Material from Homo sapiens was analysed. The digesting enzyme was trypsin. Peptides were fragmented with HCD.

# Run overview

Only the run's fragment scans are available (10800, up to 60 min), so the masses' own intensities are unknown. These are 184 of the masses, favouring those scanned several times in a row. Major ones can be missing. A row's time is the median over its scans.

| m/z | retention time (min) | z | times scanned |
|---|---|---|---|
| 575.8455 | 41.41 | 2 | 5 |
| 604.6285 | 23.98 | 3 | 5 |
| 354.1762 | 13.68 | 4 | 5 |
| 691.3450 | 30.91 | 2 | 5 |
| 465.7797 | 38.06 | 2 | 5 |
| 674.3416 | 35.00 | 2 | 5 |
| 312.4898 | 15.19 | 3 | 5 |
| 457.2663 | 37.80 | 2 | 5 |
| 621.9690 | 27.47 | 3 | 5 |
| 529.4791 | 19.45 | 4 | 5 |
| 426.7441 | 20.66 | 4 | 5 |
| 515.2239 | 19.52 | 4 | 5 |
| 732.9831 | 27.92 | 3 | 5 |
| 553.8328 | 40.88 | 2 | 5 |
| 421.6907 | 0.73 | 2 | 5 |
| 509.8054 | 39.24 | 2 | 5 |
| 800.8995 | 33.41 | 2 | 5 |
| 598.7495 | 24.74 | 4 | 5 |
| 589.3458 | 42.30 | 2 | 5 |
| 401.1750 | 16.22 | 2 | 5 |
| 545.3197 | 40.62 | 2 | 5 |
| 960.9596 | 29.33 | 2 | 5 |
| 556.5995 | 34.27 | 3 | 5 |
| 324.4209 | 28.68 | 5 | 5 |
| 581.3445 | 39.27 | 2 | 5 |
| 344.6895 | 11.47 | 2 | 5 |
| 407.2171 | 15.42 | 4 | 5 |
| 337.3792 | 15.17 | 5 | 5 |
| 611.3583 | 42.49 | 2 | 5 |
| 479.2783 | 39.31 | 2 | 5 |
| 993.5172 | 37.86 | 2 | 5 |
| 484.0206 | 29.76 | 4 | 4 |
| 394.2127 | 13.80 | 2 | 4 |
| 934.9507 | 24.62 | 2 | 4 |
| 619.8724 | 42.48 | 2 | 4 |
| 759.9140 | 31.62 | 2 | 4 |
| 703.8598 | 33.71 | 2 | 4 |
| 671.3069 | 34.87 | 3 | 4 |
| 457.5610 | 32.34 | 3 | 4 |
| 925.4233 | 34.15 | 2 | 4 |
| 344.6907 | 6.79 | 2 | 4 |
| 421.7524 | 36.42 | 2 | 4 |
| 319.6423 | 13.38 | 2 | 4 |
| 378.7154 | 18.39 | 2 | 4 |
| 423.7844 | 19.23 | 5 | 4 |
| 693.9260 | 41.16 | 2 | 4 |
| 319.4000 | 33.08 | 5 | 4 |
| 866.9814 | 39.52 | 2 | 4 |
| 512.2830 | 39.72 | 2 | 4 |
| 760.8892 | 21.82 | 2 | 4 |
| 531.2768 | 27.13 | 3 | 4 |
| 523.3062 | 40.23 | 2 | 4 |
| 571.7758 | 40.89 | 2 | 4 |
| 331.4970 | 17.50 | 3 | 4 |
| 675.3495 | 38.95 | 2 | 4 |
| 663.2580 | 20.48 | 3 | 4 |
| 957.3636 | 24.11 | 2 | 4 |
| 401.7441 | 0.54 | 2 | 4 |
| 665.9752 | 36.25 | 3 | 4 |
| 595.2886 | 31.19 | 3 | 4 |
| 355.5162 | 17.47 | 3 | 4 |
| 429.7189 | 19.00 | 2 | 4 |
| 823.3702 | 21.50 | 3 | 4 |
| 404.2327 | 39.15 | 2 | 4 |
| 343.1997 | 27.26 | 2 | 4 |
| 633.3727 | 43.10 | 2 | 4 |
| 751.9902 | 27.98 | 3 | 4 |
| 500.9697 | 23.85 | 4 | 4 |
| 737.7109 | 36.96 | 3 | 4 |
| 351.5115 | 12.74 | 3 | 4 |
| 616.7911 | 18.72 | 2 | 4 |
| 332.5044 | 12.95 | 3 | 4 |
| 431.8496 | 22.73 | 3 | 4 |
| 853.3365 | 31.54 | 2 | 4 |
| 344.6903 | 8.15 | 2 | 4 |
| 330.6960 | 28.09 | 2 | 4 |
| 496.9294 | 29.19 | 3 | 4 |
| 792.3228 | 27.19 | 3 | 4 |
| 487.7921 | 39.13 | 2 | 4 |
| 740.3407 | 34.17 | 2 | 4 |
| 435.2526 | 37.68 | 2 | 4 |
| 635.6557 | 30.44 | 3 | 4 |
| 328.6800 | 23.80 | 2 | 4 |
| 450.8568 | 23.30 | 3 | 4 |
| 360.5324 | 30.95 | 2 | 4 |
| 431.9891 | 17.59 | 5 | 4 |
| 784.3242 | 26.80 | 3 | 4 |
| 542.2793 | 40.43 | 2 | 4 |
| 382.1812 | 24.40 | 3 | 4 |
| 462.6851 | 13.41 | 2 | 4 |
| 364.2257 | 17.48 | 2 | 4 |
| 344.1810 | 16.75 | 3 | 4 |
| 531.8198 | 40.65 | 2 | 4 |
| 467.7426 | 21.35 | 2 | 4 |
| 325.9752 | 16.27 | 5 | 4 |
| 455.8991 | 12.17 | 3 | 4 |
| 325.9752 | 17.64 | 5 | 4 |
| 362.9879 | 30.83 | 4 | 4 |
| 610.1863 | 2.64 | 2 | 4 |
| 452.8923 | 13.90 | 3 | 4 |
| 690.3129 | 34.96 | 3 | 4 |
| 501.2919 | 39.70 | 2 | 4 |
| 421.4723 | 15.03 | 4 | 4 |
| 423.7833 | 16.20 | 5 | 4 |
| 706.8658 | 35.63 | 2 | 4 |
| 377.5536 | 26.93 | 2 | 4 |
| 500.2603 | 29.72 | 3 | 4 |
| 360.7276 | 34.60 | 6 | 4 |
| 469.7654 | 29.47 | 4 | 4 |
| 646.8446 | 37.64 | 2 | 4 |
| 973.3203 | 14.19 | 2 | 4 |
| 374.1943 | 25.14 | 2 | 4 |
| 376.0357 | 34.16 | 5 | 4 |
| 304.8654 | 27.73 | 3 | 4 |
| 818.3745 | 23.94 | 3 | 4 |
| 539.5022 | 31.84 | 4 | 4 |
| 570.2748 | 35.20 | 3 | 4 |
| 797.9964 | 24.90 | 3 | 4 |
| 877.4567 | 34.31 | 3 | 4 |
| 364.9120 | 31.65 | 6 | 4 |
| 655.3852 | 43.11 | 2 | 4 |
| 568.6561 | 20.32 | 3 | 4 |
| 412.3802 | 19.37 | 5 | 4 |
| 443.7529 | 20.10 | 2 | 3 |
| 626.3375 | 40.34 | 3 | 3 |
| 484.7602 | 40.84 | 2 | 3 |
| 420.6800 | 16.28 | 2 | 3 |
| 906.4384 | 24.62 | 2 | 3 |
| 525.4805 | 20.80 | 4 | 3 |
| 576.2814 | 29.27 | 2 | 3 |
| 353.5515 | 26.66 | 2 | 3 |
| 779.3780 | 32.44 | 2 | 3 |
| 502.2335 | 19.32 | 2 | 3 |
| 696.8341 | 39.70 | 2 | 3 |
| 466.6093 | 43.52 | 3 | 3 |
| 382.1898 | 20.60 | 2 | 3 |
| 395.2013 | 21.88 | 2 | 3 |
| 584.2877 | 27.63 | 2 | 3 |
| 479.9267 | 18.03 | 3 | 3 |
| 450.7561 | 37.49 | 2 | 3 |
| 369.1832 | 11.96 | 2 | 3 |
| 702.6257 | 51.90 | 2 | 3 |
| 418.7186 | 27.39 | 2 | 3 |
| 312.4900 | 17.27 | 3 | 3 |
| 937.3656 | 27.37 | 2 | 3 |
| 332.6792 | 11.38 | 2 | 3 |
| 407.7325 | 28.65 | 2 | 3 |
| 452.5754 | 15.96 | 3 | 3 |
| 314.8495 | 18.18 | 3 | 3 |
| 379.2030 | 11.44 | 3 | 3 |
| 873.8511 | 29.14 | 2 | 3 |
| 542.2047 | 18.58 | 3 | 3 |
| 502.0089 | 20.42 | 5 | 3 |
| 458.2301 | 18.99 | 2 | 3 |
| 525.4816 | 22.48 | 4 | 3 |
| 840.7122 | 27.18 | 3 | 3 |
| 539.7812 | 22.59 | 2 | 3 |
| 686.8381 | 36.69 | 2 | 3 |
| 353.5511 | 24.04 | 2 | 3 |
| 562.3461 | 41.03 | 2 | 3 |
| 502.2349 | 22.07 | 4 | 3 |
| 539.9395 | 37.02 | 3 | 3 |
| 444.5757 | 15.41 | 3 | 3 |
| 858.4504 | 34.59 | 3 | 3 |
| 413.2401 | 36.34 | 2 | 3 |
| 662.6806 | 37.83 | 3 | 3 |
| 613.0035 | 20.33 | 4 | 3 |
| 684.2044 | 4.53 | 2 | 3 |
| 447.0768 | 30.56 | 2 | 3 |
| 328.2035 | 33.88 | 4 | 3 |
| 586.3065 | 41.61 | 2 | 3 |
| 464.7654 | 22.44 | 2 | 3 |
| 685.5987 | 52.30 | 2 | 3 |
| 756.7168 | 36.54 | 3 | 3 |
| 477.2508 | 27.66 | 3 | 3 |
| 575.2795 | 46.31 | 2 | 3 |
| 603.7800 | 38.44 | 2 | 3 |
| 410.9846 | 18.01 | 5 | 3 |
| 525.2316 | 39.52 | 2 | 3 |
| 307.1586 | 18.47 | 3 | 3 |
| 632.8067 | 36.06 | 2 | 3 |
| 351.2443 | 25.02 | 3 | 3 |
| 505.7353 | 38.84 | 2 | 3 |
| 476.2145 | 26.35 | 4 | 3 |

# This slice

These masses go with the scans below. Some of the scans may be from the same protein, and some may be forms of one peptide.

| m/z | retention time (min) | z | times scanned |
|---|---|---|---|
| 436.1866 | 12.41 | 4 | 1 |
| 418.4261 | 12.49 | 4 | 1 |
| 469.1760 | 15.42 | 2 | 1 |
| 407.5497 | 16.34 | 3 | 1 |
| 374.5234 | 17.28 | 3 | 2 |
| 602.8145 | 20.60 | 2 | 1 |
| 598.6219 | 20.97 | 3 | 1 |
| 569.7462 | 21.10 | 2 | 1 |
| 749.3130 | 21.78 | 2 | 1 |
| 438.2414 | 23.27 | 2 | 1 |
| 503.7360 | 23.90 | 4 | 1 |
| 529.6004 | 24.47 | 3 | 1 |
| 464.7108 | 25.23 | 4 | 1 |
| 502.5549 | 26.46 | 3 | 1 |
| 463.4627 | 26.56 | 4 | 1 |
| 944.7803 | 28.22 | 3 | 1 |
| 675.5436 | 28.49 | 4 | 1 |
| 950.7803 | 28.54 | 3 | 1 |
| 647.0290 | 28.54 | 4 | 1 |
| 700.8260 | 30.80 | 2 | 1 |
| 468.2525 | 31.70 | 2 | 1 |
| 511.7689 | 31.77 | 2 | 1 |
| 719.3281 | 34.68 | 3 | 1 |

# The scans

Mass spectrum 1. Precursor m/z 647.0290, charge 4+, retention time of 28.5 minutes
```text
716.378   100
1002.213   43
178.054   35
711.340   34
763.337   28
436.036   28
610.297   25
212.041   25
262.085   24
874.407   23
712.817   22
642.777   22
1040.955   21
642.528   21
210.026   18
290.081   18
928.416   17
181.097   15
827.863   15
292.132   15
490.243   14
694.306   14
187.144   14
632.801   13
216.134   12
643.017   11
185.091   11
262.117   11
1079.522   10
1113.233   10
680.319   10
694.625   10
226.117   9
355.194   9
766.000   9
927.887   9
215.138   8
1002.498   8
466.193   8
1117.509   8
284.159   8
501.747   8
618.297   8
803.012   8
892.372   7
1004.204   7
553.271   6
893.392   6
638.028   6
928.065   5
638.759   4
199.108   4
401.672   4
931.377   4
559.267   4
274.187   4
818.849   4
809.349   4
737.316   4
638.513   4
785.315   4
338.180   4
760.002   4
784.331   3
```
Peptide: C[Carbamidomethyl]ESKPEAEETC[Carbamidomethyl]FDKYTGNTYR (very strong, 99%)
Fragment ions: y6 at 711.340, y12++ at 763.337, y5 at 610.297, a2 at 262.085, y7 at 874.407, y11++ at 712.817, parent-NH3++++ at 642.777, y17++ at 1040.955, parent-H2O++++ at 642.528, b2 at 290.081, y13++ at 827.863, y17+++ at 694.306, y10++ at 632.801, int(SK) at 216.134, int(KPE) at 355.194, y19+++ at 766.000, y15++ at 927.887, y8 at 1002.498, b8++ at 466.193, y9 at 1117.509, y8++ at 501.747, y14++ at 892.372, y4 at 553.271, b7++ at 401.672, b8 at 931.377, y9++ at 559.267, y13-H2O++ at 818.849, b7-NH3 at 785.315, y2 at 338.180, b7-H2O at 784.331

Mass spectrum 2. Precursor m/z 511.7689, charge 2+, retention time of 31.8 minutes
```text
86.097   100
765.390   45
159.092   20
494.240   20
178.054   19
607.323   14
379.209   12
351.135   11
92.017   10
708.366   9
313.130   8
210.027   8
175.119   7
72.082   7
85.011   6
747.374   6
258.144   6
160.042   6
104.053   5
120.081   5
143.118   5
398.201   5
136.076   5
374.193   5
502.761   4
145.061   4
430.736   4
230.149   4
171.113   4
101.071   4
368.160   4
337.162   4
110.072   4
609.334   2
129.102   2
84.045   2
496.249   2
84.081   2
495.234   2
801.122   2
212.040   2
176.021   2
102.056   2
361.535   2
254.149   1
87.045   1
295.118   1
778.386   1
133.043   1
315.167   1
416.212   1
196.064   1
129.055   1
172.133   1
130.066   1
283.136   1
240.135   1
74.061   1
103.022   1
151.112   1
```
Peptide: SGIGTLDGFR (very strong, 99%)
Fragment ions: immonium L/I at 86.097, y7 at 765.390, y4 at 494.240, y5 at 607.323, y3 at 379.209, y6 at 708.366, y1 at 175.119, y7-H2O at 747.374, b3 at 258.144, immonium F at 120.081, int(GI-CO) at 143.118, b5-H2O at 398.201, y7-H2O++ at 374.193, parent-H2O++ at 502.761, b2 at 145.061, y8-H2O++ at 430.736, a3 at 230.149, int(GI) at 171.113, b4 at 315.167, b5 at 416.212, b3-H2O at 240.135, immonium T at 74.061

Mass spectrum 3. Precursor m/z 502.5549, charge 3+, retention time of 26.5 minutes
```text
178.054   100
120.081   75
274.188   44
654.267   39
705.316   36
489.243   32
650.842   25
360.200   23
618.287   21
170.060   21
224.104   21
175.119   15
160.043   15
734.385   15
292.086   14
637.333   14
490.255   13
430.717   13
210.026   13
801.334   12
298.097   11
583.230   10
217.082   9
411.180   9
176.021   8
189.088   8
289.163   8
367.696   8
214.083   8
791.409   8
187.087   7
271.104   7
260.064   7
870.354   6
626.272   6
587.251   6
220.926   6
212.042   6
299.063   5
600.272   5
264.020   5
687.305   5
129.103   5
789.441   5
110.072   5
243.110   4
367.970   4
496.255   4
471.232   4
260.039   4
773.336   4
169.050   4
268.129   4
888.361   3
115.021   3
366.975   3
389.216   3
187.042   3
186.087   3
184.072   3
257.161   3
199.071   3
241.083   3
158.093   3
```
Peptide: C[Carbamidomethyl]HIGDAFSEEANR (very strong, 99%)
Fragment ions: immonium F at 120.081, b6 at 654.267, y6 at 705.316, y4 at 489.243, y3 at 360.200, y5 at 618.287, y1 at 175.119, b7 at 801.334, b2 at 298.097, b5 at 583.230, int(SE) at 217.082, b3 at 411.180, int(SE-CO) at 189.088, y2 at 289.163, b8-H2O at 870.354, a6 at 626.272, y5-H2O at 600.272, y6-H2O at 687.305, immonium H at 110.072, y4-H2O at 471.232, a7 at 773.336, b8 at 888.361, int(AN) at 186.087, int(SE-H2O) at 199.071, y1-NH3 at 158.093

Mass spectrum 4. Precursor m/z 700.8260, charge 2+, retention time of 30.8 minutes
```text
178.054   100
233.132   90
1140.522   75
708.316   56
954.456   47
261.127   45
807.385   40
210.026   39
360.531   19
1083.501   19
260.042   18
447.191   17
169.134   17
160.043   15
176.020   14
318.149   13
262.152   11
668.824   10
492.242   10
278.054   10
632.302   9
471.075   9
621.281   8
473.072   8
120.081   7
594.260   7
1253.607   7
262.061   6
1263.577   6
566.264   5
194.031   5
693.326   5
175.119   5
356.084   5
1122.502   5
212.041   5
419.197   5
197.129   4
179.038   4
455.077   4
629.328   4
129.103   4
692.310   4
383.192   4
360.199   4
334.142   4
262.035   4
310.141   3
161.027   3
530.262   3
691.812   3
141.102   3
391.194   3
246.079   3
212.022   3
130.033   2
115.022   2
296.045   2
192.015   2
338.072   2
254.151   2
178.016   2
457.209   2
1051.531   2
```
Peptide: M[Oxidation]LGEFVSETESR (very strong, 99%)
Fragment ions: a2 at 233.132, y10 at 1140.522, y6 at 708.316, y8 at 954.456, b2 at 261.127, y7 at 807.385, y9 at 1083.501, b4 at 447.191, b3 at 318.149, y2 at 262.152, parent-CH4SO++ at 668.824, y4 at 492.242, y5 at 621.281, immonium F at 120.081, b5 at 594.260, y11 at 1253.607, a5 at 566.264, b6 at 693.326, y1 at 175.119, y10-H2O at 1122.502, a4 at 419.197, b2-CH4SO at 197.129, b6-CH4SO at 629.328, parent-NH3++ at 692.310, b4-CH4SO at 383.192, int(GEF) at 334.142, b5-CH4SO at 530.262, parent-H2O++ at 691.812, y3 at 391.194, b3-CH4SO at 254.151

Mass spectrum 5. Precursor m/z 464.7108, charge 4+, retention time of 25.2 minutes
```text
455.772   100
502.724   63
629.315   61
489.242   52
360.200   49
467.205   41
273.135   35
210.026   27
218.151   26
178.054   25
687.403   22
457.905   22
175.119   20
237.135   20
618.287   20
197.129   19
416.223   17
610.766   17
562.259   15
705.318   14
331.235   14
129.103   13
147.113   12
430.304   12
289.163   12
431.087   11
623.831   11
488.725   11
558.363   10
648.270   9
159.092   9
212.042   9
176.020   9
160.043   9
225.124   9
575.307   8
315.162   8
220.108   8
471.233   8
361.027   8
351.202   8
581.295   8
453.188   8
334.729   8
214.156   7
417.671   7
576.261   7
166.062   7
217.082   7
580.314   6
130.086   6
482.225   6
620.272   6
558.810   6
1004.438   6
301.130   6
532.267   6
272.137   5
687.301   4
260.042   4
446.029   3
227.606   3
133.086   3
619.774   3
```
Against scan 3, this peptide measures about 350.17 Da heavier. Recurring here: scan 3's y1, y2, y3, y4, y5 and y6. Shifted by that mass: that scan's b2 to 648.270 (b5 here), b6 to 1004.438 (b9 here).
Peptide: VHNC[Carbamidomethyl]HIGDAFSEEANR (very strong, 99%)
Fragment ions: b9++ at 502.724, y4 at 489.242, y3 at 360.200, b8++ at 467.205, y1 at 175.119, b2 at 237.135, y5 at 618.287, b11-H2O++ at 610.766, y6 at 705.318, y2 at 289.163, b5 at 648.270, y4-H2O at 471.233, b10++ at 576.261, a5 at 620.272, b9 at 1004.438, y5-NH3++ at 301.130, y2-NH3 at 272.137, y6-H2O at 687.301, b11++ at 619.774

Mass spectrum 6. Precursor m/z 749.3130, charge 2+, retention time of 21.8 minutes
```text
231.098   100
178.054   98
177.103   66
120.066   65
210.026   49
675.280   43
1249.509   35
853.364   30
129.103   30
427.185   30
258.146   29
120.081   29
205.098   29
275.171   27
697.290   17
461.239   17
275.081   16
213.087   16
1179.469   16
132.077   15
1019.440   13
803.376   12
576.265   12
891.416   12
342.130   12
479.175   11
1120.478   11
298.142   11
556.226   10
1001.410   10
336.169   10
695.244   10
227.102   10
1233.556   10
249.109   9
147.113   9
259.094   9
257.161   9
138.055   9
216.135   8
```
Peptide: GFNC[Carbamidomethyl]ESKPEAEET (very strong, 99%)
Fragment ions: y2-H2O at 231.098, a2 at 177.103, y1 at 120.066, y6 at 675.280, b11 at 1249.509, int(PEAE) at 427.185, immonium F at 120.081, b2 at 205.098, int(NC[Carbamidomethyl]) at 275.081, y10 at 1179.469, y9 at 1019.440, y7 at 803.376, b4 at 479.175, b10 at 1120.478, int(PEA) at 298.142, int(PEAEE) at 556.226, b6 at 695.244, int(PE) at 227.102, y2 at 249.109, int(EE) at 259.094, int(SK) at 216.135

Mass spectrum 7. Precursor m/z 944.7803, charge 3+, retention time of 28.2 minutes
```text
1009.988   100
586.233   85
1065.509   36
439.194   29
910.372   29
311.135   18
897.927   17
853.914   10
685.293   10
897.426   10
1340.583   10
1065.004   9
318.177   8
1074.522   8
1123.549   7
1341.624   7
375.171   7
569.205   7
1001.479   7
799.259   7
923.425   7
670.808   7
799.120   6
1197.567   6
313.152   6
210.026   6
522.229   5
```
Peptide: QAQQMVQPQSPVAVSQSKPGC[Carbamidomethyl]YDNGK (strong, 90%)
Fragment ions: y19++ at 1009.988, y20-NH3++ at 1065.509, b4-NH3 at 439.194, y8 at 910.372, b3-NH3 at 311.135, y17++ iso1 at 897.927, y16++ at 853.914, y17++ at 897.426, y12 at 1340.583, y20-H2O++ at 1065.004, y3 at 318.177, y21++ at 1123.549, y19-NH3++ at 1001.479, y12++ at 670.808, int(PQS) at 313.152

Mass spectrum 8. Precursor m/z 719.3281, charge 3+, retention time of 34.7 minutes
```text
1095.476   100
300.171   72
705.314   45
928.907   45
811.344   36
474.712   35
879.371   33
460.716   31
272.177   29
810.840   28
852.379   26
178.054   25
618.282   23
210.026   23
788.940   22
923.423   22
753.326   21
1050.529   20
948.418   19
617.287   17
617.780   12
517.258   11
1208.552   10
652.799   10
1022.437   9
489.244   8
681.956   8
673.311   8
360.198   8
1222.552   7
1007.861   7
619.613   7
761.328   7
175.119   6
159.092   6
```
Relative to scan 5, this peptide measures about 300.15 Da heavier. Recurring here: scan 5's y1, y3, y4, y5 and y6. Moved by the same mass, divided by the ion's charge: that scan's b5 to 948.418 (b7 here), b8++ to 617.287 (b10++ here), b9++ to 652.799 (b11++ here).
Peptide: IWVHN[Deamidated]C[Carbamidomethyl]HIGDAFSEEANR (very strong, 99%)
Fragment ions: y10 at 1095.476, b2 at 300.171, y6 at 705.314, y16++ at 928.907, b6 at 811.344, b7++ at 474.712, y15++ at 879.371, a2 at 272.177, y14++ at 810.840, y7 at 852.379, y5 at 618.282, y8 at 923.423, y13++ at 753.326, b7 at 948.418, b10++ at 617.287, y11 at 1208.552, b11++ at 652.799, y4 at 489.244, y12++ at 673.311, y3 at 360.198, b13-NH3++ at 761.328, y1 at 175.119, immonium W at 159.092

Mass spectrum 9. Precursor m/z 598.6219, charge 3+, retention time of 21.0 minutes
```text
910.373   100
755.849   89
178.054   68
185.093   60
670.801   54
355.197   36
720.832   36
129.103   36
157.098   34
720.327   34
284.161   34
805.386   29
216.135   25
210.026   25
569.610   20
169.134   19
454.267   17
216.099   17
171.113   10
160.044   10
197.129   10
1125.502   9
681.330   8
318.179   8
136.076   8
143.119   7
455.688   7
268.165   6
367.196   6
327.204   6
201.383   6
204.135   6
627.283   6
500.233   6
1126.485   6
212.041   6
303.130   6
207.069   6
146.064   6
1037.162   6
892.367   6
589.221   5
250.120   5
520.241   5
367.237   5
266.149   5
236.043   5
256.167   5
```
Relative to scan 7, this peptide measures about 1038.48 Da lighter. Recurring here: scan 7's y3, y8 and y12++.
Peptide: SPVAVSQSKPGC[Carbamidomethyl]YDNGK (very strong, 99%)
Fragment ions: y8 at 910.373, y14++ at 755.849, b2 at 185.093, y12++ at 670.801, b4 at 355.197, y13++ iso1 at 720.832, y1-H2O at 129.103, a2 at 157.098, y13++ at 720.327, b3 at 284.161, y15++ at 805.386, int(SK) at 216.135, y16+++ at 569.610, int(PV-CO) at 169.134, b5 at 454.267, int(SQ) at 216.099, int(VA) at 171.113, int(PV) at 197.129, y10 at 1125.502, b13++ at 681.330, y3 at 318.179, immonium Y at 136.076, int(VA-CO) at 143.119, y8++ at 455.688, int(PVA) at 268.165, a4 at 327.204, y2 at 204.135, y11++ at 627.283, int(SQS) at 303.130, y8-H2O at 892.367, int(PVAV) at 367.237, b3-H2O at 266.149, a3 at 256.167

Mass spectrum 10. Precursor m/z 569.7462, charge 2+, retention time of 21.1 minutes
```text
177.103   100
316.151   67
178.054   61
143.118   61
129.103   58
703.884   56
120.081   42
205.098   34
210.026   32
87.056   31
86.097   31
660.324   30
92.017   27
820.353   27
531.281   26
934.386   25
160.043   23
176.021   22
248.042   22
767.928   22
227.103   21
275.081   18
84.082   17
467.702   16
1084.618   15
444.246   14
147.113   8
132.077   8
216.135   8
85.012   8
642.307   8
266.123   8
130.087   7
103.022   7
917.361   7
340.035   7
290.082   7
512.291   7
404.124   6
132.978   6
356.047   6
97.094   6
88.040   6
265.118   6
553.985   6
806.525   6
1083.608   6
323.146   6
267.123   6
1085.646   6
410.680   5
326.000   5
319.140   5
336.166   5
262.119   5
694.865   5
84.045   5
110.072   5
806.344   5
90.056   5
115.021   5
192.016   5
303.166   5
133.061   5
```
Relative to scan 6, the neutral mass is about 359.13 Da lighter. The peaks in common include scan 6's b2. Moved by the same mass: scan 6's y6 to 316.151 (y3 here), y7 to 444.246 (y4 here), y10 to 820.353 (y7 here).
Peptide: GFNC[Carbamidomethyl]ESKPEA (very strong, 99%)
Fragment ions: a2 at 177.103, y3 at 316.151, immonium F at 120.081, b2 at 205.098, immonium N at 87.056, y6 at 660.324, y7 at 820.353, y5 at 531.281, immonium K-NH3 at 84.082, y8++ at 467.702, y4 at 444.246, y6-H2O at 642.307, y8-NH3 at 917.361, int(NC[Carbamidomethyl]E) at 404.124, y7++ at 410.680, b3 at 319.140, immonium E-H2O at 84.045, y1 at 90.056

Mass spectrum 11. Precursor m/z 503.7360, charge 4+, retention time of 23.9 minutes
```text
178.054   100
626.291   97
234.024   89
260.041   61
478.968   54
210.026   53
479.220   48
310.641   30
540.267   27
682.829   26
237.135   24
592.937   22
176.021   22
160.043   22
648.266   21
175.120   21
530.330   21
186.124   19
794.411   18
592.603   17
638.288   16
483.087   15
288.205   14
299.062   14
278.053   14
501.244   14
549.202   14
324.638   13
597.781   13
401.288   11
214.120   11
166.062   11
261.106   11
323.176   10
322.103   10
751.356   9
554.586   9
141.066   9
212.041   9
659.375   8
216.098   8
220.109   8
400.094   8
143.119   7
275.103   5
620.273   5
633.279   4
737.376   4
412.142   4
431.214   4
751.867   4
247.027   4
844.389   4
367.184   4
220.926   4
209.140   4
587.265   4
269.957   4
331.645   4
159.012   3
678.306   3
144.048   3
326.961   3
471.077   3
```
Compared with scan 5, the neutral mass is about 156.10 Da heavier. Recurring here: scan 5's b2, b5 and y1.
Peptide: VHNC[Carbamidomethyl]HIGDAFSEEANRR (very strong, 99%)
Fragment ions: y11++ at 626.291, y16++++ at 478.968, y16++++ iso1 at 479.220, y9++ at 540.267, y12++ at 682.829, b2 at 237.135, y15+++ iso1 at 592.937, b5 at 648.266, y1 at 175.120, y15+++ at 592.603, y16+++ at 638.288, y13+++ at 501.244, int(HNC[Carbamidomethyl]H) at 549.202, b5++ at 324.638, y10++ at 597.781, y5++ at 323.176, y13++ at 751.356, y14+++ at 554.586, a5 at 620.273, int(HNC[Carbamidomethyl]) at 412.142, y7++ at 431.214, y7-NH3 at 844.389, a2 at 209.140

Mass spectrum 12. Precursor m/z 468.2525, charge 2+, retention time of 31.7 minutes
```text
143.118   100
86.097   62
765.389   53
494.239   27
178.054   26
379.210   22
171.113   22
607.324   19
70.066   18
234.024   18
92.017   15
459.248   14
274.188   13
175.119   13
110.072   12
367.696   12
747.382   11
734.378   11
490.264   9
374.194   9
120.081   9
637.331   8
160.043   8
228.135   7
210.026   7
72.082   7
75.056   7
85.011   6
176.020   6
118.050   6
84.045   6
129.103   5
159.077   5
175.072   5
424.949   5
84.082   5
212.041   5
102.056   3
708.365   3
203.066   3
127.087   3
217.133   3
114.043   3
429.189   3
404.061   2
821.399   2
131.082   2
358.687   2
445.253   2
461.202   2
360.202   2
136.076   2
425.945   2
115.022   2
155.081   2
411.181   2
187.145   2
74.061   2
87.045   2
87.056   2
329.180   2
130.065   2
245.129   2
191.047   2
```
Against scan 2, this peptide measures about 87.03 Da lighter. Shared peaks include that scan's y1, y3, y4, y5, y6 and y7. Moved by the same mass: that scan's b3 to 171.113 (b2 here), b4 to 228.135 (b3 here), b5 to 329.180 (b4 here).
Peptide: GIGTLDGFR (very strong, 99%)
Fragment ions: a2 at 143.118, immonium L/I at 86.097, y7 at 765.389, y4 at 494.239, y3 at 379.210, b2 at 171.113, y5 at 607.324, parent-H2O++ at 459.248, y1 at 175.119, y7-H2O at 747.382, y7-H2O++ at 374.194, immonium F at 120.081, b3 at 228.135, int(GT) at 159.077, y6 at 708.365, int(GT-CO) at 131.082, immonium T at 74.061, b4 at 329.180

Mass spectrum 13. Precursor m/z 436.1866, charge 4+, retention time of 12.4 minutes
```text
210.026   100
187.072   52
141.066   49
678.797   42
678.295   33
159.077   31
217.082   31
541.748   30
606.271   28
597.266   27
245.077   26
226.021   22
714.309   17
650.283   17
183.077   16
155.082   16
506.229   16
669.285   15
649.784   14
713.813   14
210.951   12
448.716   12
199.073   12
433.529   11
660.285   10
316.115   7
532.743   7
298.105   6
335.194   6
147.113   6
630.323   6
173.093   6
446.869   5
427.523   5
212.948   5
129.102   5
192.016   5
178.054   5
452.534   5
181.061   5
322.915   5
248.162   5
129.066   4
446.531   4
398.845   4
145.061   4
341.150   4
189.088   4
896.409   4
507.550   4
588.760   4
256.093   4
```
Peptide: ADEAGSEADHEGTHSTK (very strong, 99%)
Fragment ions: b2 at 187.072, y13++ iso1 at 678.797, y13++ at 678.295, a2 at 159.077, int(SE) at 217.082, y10++ at 541.748, y11++ at 606.271, y11-H2O++ at 597.266, int(DE) at 245.077, y14++ iso1 at 714.309, y12++ iso1 at 650.283, y9++ at 506.229, y13-H2O++ at 669.285, y12++ at 649.784, y14++ at 713.813, y8++ at 448.716, int(SE-H2O) at 199.073, y12+++ at 433.529, b3 at 316.115, y10-H2O++ at 532.743, b3-H2O at 298.105, y3 at 335.194, y1 at 147.113, y6 at 630.323, y1-H2O at 129.102, y13+++ at 452.534, y2 at 248.162, int(AG) at 129.066, int(GS) at 145.061, int(ST) at 189.088

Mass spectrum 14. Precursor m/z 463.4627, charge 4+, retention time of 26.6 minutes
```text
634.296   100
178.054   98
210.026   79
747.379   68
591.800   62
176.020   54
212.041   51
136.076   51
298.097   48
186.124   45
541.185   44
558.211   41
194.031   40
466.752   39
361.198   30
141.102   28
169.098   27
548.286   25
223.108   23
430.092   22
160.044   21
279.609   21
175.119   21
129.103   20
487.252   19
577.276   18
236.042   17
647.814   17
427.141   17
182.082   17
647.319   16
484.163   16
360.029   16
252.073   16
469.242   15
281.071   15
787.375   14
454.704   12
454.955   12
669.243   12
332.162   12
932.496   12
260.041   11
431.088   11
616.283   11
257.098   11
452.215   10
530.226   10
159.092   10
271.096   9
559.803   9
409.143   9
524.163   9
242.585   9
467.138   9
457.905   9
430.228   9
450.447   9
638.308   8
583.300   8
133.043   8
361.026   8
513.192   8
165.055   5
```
Peptide: C[Carbamidomethyl]HEGGQSYK[Carbamidomethyl]IGDTWR (strong, 90%)
Fragment ions: y5 at 634.296, y6 at 747.379, y9++ at 591.800, immonium Y at 136.076, b2 at 298.097, b5 at 541.185, y7++ at 466.752, y2 at 361.198, y8++ at 548.286, y1 at 175.119, y4 at 577.276, b3 at 427.141, y10-NH3++ at 647.319, b4 at 484.163, b6 at 669.243, y7 at 932.496, y5-H2O at 616.283, immonium W at 159.092, b5++ at 271.096, b4++ at 242.585, a1 at 133.043, a5 at 513.192

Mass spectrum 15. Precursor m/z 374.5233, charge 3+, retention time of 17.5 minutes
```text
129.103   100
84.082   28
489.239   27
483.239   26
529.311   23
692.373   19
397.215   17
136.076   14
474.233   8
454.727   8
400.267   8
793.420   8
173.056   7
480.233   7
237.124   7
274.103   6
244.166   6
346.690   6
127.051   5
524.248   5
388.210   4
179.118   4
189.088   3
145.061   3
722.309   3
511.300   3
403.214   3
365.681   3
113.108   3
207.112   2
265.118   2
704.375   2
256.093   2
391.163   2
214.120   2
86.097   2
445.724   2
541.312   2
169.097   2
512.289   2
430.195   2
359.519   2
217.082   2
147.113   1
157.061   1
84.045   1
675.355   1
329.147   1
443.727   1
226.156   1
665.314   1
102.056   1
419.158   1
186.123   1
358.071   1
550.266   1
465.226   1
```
Peptide: [Carbamidomethyl]-VGDTYERPK (strong, 90%)
Fragment ions: a1 at 129.103, immonium K-NH3 at 84.082, y8++ at 483.239, y4 at 529.311, y5 at 692.373, y6++ at 397.215, immonium Y at 136.076, y8-H2O++ at 474.233, y7++ at 454.727, y3 at 400.267, y6 at 793.420, int(GD) at 173.056, int(TY-CO) at 237.124, int(GDT) at 274.103, y2 at 244.166, y5++ at 346.690, y6-H2O++ at 388.210, int(DT-CO) at 189.088, int(GD-CO) at 145.061, y4-H2O at 511.300, int(TY) at 265.118, int(GDT-H2O) at 256.093, b2 at 214.120, y7-H2O++ at 445.724, y4-NH3 at 512.289, b4 at 430.195, int(DT) at 217.082, y1 at 147.113, immonium E-H2O at 84.045, y5-NH3 at 675.355, b3 at 329.147, y2-H2O at 226.156, immonium E at 102.056, a2 at 186.123, int(TYER) at 550.266

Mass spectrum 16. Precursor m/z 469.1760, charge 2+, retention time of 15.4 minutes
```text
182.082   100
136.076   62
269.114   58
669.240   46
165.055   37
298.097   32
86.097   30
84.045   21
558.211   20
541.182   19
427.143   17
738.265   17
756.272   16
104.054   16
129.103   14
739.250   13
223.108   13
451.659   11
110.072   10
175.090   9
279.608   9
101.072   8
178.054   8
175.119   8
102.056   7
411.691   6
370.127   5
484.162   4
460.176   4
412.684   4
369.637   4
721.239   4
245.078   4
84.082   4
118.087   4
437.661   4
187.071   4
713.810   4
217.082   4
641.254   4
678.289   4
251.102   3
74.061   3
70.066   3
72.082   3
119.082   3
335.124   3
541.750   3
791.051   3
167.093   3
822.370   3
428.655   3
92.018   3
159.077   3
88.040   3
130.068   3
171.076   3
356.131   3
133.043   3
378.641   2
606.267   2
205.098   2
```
Compared with scan 14, this peptide measures about 913.48 Da lighter. The peaks in common include scan 14's b2, b3, b4, b5 and b6.
Peptide: C[Carbamidomethyl]HEGGQSY (very strong, 99%)
Fragment ions: y1 at 182.082, immonium Y at 136.076, y2 at 269.114, b6 at 669.240, b2 at 298.097, immonium E-H2O at 84.045, b5 at 541.182, b3 at 427.143, b7-H2O at 738.265, b7 at 756.272, b7-NH3 at 739.250, immonium H at 110.072, immonium Q at 101.072, immonium E at 102.056, b7-NH3++ at 370.127, b4 at 484.162, parent-H2O++ at 460.176, b7-H2O++ at 369.637, int(EG) at 187.071, y2-H2O at 251.102, b6++ at 335.124, int(EG-CO) at 159.077, a1 at 133.043, b7++ at 378.641

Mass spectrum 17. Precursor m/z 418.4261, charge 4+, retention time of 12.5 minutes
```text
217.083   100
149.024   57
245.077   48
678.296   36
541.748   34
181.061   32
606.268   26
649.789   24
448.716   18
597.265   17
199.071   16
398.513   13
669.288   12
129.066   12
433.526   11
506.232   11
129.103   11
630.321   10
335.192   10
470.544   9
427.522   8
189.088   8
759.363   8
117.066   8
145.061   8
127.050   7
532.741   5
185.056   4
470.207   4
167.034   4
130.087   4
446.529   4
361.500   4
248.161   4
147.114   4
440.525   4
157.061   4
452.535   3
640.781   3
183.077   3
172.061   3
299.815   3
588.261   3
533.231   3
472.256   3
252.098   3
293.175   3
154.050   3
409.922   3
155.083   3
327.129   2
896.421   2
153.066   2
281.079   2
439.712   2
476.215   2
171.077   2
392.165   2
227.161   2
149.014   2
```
Relative to scan 13, this peptide measures about 71.04 Da lighter. Shared peaks include that scan's y8++, y9++, y10++, y11++, y12++, y12+++, y13++ and y13+++. Shifted by that mass: that scan's b3 to 245.077 (b2 here).
Peptide: DEAGSEADHEGTHSTK (very strong, 99%)
Fragment ions: a2 at 217.083, b2 at 245.077, y13++ at 678.296, y10++ at 541.748, y11++ at 606.268, y12++ at 649.789, y8++ at 448.716, y11-H2O++ at 597.265, y13-H2O++ at 669.288, int(AG) at 129.066, y12+++ at 433.526, y9++ at 506.232, y1-H2O at 129.103, y6 at 630.321, y3 at 335.192, int(ST) at 189.088, y7 at 759.363, int(GS-CO) at 117.066, int(GS) at 145.061, int(GS-H2O) at 127.050, y10-H2O++ at 532.741, y1-NH3 at 130.087, y10+++ at 361.500, y2 at 248.161, y1 at 147.114, y13+++ at 452.535, y12-H2O++ at 640.781, y10-NH3++ at 533.231, y4 at 472.256, y8 at 896.421, y8-H2O++ at 439.712, y14+++ at 476.215, int(ST-H2O) at 171.077

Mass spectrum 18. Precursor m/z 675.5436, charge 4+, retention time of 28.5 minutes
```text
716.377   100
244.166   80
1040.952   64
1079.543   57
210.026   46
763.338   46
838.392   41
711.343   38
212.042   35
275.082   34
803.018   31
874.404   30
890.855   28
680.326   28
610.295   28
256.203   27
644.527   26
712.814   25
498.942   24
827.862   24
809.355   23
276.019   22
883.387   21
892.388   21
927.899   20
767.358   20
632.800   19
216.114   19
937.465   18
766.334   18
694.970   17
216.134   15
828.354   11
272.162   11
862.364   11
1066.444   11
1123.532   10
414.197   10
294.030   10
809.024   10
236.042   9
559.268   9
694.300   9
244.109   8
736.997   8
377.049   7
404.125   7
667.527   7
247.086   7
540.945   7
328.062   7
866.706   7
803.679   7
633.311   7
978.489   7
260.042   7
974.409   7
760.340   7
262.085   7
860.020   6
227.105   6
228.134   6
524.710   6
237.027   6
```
Against scan 1, the neutral mass is about 114.06 Da heavier. Shared peaks include that scan's y10++, y11++, y12++, y13++, y14++, y15++, y17++ and y17+++.
Peptide: NC[Carbamidomethyl]ESKPEAEETC[Carbamidomethyl]FDKYTGNTYR (very strong, 99%)
Fragment ions: y17++ at 1040.952, y12++ at 763.338, y6 at 711.343, b2 at 275.082, y7 at 874.404, y5 at 610.295, y11++ at 712.814, y13++ at 827.862, y20+++ iso1 at 809.355, y14-H2O++ at 883.387, y14++ at 892.388, y15++ at 927.899, y10++ at 632.800, y21+++ at 862.364, y20+++ at 809.024, y9++ at 559.268, y17+++ at 694.300, y18+++ at 736.997, b3 at 404.125, a2 at 247.086

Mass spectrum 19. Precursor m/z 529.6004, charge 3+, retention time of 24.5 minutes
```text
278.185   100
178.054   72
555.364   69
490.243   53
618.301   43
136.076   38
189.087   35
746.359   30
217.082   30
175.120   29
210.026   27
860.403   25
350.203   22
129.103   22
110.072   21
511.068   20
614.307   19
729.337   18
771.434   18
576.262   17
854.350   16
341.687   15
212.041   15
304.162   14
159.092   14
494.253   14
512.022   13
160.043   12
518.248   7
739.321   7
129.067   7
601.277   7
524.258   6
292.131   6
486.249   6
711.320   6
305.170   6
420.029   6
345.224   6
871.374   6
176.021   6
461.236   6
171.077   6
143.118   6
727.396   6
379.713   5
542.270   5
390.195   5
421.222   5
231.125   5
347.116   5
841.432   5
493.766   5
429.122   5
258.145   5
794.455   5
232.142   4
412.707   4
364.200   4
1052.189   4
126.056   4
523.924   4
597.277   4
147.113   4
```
Peptide: GKHYQINQQWER (very strong, 99%)
Fragment ions: y3 at 490.243, y4 at 618.301, immonium Y at 136.076, y5 at 746.359, y1 at 175.120, y6 at 860.403, immonium H at 110.072, b5 at 614.307, y5-NH3 at 729.337, y2 at 304.162, immonium W at 159.092, y4-NH3 at 601.277, parent-NH3+++ iso1 at 524.258, b4 at 486.249, b3-H2O at 305.170, b6 at 727.396, y8-H2O++ at 542.270, b7++ at 421.222, b7 at 841.432, b7-NH3++ at 412.707, b6++ at 364.200, parent-NH3+++ at 523.924, b5-NH3 at 597.277

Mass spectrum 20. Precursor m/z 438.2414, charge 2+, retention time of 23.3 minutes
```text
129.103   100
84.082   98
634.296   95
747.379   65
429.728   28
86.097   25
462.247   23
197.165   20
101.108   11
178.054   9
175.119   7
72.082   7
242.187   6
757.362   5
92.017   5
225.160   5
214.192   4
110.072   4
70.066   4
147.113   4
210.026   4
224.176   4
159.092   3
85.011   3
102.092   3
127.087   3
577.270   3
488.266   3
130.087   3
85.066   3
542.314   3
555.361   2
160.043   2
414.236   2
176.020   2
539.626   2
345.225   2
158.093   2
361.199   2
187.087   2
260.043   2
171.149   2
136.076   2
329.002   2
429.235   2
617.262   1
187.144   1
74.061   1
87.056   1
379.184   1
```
Compared with scan 14, this peptide measures about 975.35 Da lighter. The peaks in common include scan 14's y1, y2, y4, y5 and y6.
Peptide: KIGDTWR (very strong, 99%)
Fragment ions: immonium K-NH3 at 84.082, y5 at 634.296, y6 at 747.379, parent-NH3++ at 429.728, immonium L/I at 86.097, y3 at 462.247, a1 at 101.108, y1 at 175.119, b2 at 242.187, b2-NH3 at 225.160, a2 at 214.192, b2-H2O at 224.176, immonium W at 159.092, y4 at 577.270, b4 at 414.236, y1-NH3 at 158.093, y2 at 361.199, parent-H2O++ at 429.235, immonium T at 74.061

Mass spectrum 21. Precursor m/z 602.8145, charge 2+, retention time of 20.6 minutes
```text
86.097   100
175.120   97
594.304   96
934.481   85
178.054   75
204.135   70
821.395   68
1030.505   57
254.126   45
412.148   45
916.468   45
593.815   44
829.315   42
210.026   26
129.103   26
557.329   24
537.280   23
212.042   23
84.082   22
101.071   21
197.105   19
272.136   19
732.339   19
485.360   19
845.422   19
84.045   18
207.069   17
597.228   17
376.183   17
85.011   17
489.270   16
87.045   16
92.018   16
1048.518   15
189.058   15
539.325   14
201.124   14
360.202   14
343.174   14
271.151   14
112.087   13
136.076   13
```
Peptide: [Carbamidomethyl]-GRISC[Carbamidomethyl]TIANR (weak, 55%) / other (weak, 45%)
Fragment ions: immonium L/I at 86.097, y1 at 175.120, parent-NH3++ at 594.304, y8 at 934.481, y7 at 821.395, b9 at 1030.505, b2-NH3 at 254.126, b8 at 916.468, parent-H2O++ at 593.815, y9-NH3++ at 537.280, y2-NH3 at 272.136, b6 at 732.339, b7 at 845.422, int(IS) at 201.124, y3 at 360.202, y3-NH3 at 343.174, b2 at 271.151, immonium R-NH3 at 112.087

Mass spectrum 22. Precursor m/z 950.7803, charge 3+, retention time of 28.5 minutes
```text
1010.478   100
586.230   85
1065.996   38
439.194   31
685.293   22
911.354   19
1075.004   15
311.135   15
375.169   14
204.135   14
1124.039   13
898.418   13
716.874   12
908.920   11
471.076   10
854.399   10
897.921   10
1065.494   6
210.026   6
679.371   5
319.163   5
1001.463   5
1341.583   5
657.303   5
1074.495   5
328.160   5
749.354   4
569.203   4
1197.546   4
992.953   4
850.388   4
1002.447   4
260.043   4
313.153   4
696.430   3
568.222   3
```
Peptide: QAQQM[Oxidation]VQPQSPVAVSQSKPGC[Carbamidomethyl]YDN[Deamidated]GK at M+1 (strong, 85%) / other (very weak, 15%)
Fragment ions: y19++ at 1010.478, b5-NH3 at 586.230, y20-NH3++ at 1065.996, b4-NH3 at 439.194, b6-NH3 at 685.293, y8 at 911.354, y20++ iso1 at 1075.004, b3-NH3 at 311.135, int(QM[Oxidation]V) at 375.169, y2 at 204.135, y21++ at 1124.039, y17++ iso1 at 898.418, y16++ at 854.399, y17++ at 897.921, y20-H2O++ at 1065.494, y3 at 319.163, y19-H2O++ at 1001.463, y12 at 1341.583, y20++ at 1074.495, b3 at 328.160, y22++ at 1197.546, int(PQS) at 313.153

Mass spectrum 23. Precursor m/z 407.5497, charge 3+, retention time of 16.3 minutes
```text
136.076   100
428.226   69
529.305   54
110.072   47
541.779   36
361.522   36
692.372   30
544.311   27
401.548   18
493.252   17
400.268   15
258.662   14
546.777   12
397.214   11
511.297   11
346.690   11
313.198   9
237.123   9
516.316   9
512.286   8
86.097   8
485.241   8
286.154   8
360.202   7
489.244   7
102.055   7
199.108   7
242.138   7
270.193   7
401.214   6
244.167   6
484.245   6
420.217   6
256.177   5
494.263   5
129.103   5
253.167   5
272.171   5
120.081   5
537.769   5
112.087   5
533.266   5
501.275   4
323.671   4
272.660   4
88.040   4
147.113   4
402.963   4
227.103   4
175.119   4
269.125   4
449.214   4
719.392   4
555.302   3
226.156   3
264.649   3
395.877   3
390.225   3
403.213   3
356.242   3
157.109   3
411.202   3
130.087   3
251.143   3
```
Relative to scan 15, the neutral mass is about 99.08 Da heavier. Shared peaks include that scan's y1, y2, y3, y4, y5, y5++ and y6++. Shifted by that mass: scan 15's b2 to 313.198 (b3 here), b3 to 428.226 (b4 here).
Peptide: RVGDTYERPK (very strong, 99%)
Fragment ions: immonium Y at 136.076, b4 at 428.226, y4 at 529.305, y5 at 692.372, parent-H2O+++ at 401.548, y3 at 400.268, y6++ at 397.214, y4-H2O at 511.297, y5++ at 346.690, b3 at 313.198, y4-NH3 at 512.286, int(ER) at 286.154, b8++ at 489.244, immonium E at 102.055, y2 at 244.167, b2 at 256.177, y1-H2O at 129.103, b9++ at 537.769, immonium R-NH3 at 112.087, immonium D at 88.040, y1 at 147.113, int(YER) at 449.214, y2-H2O at 226.156, b4-NH3 at 411.202, y1-NH3 at 130.087

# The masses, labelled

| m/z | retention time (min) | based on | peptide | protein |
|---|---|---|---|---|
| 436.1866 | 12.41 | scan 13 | ADEAGSEADHEGTHSTK | FGA |
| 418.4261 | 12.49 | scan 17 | DEAGSEADHEGTHSTK | FGA |
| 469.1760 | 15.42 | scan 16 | C[Carbamidomethyl]HEGGQSY | FN1 |
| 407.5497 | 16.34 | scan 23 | RVGDTYERPK | FN1 |
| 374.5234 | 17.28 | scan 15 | [Carbamidomethyl]-VGDTYERPK | FN1 |
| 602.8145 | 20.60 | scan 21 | [Carbamidomethyl]-GRISC[Carbamidomethyl]TIANR (uncertain) | FN1, if the peptide is right |
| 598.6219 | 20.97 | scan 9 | SPVAVSQSKPGC[Carbamidomethyl]YDNGK | FN1 |
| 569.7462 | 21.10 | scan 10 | GFNC[Carbamidomethyl]ESKPEA | FN1 |
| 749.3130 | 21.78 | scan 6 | GFNC[Carbamidomethyl]ESKPEAEET | FN1 |
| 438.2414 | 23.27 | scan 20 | KIGDTWR | FN1 |
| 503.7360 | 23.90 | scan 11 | VHNC[Carbamidomethyl]HIGDAFSEEANRR | LOXL3 |
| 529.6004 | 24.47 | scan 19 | GKHYQINQQWER | FN1 |
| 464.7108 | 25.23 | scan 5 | VHNC[Carbamidomethyl]HIGDAFSEEANR | LOXL3 |
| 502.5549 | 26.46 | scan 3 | C[Carbamidomethyl]HIGDAFSEEANR | LOXL3 |
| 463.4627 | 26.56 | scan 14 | C[Carbamidomethyl]HEGGQSYK[Carbamidomethyl]IGDTWR | FN1 |
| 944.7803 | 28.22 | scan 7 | QAQQMVQPQSPVAVSQSKPGC[Carbamidomethyl]YDNGK | FN1 |
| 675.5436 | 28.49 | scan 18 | NC[Carbamidomethyl]ESKPEAEETC[Carbamidomethyl]FDKYTGNTYR | FN1 |
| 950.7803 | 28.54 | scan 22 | QAQQM[Oxidation]VQPQSPVAVSQSKPGC[Carbamidomethyl]YDN[Deamidated]GK at M+1 | FN1 |
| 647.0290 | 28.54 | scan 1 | C[Carbamidomethyl]ESKPEAEETC[Carbamidomethyl]FDKYTGNTYR | FN1 |
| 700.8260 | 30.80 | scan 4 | M[Oxidation]LGEFVSETESR | FGA |
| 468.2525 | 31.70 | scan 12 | GIGTLDGFR | FGA |
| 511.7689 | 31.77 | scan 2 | SGIGTLDGFR | FGA |
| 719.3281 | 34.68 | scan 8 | IWVHN[Deamidated]C[Carbamidomethyl]HIGDAFSEEANR | LOXL3 |

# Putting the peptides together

- Scans 1, 6, 7, 9, 10, 14, 15, 16, 18, 19, 20, 22 and 23: 12 peptides of Fibronectin (FN1, P02751). These scans cover residues 32-67, 84-116 and 141-155 of its 2477 residues. Scan 21 may belong here too.
- Scans 2, 4, 12, 13 and 17: 5 peptides of Fibrinogen alpha chain (FGA, P02671). These scans cover residues 501-510, 536-547 and 604-620 of its 866 residues.
- Scans 3, 5, 8 and 11: 4 peptides of Lysyl oxidase homolog 3 (LOXL3, P58215). These scans cover residues 722-740 of its 753 residues.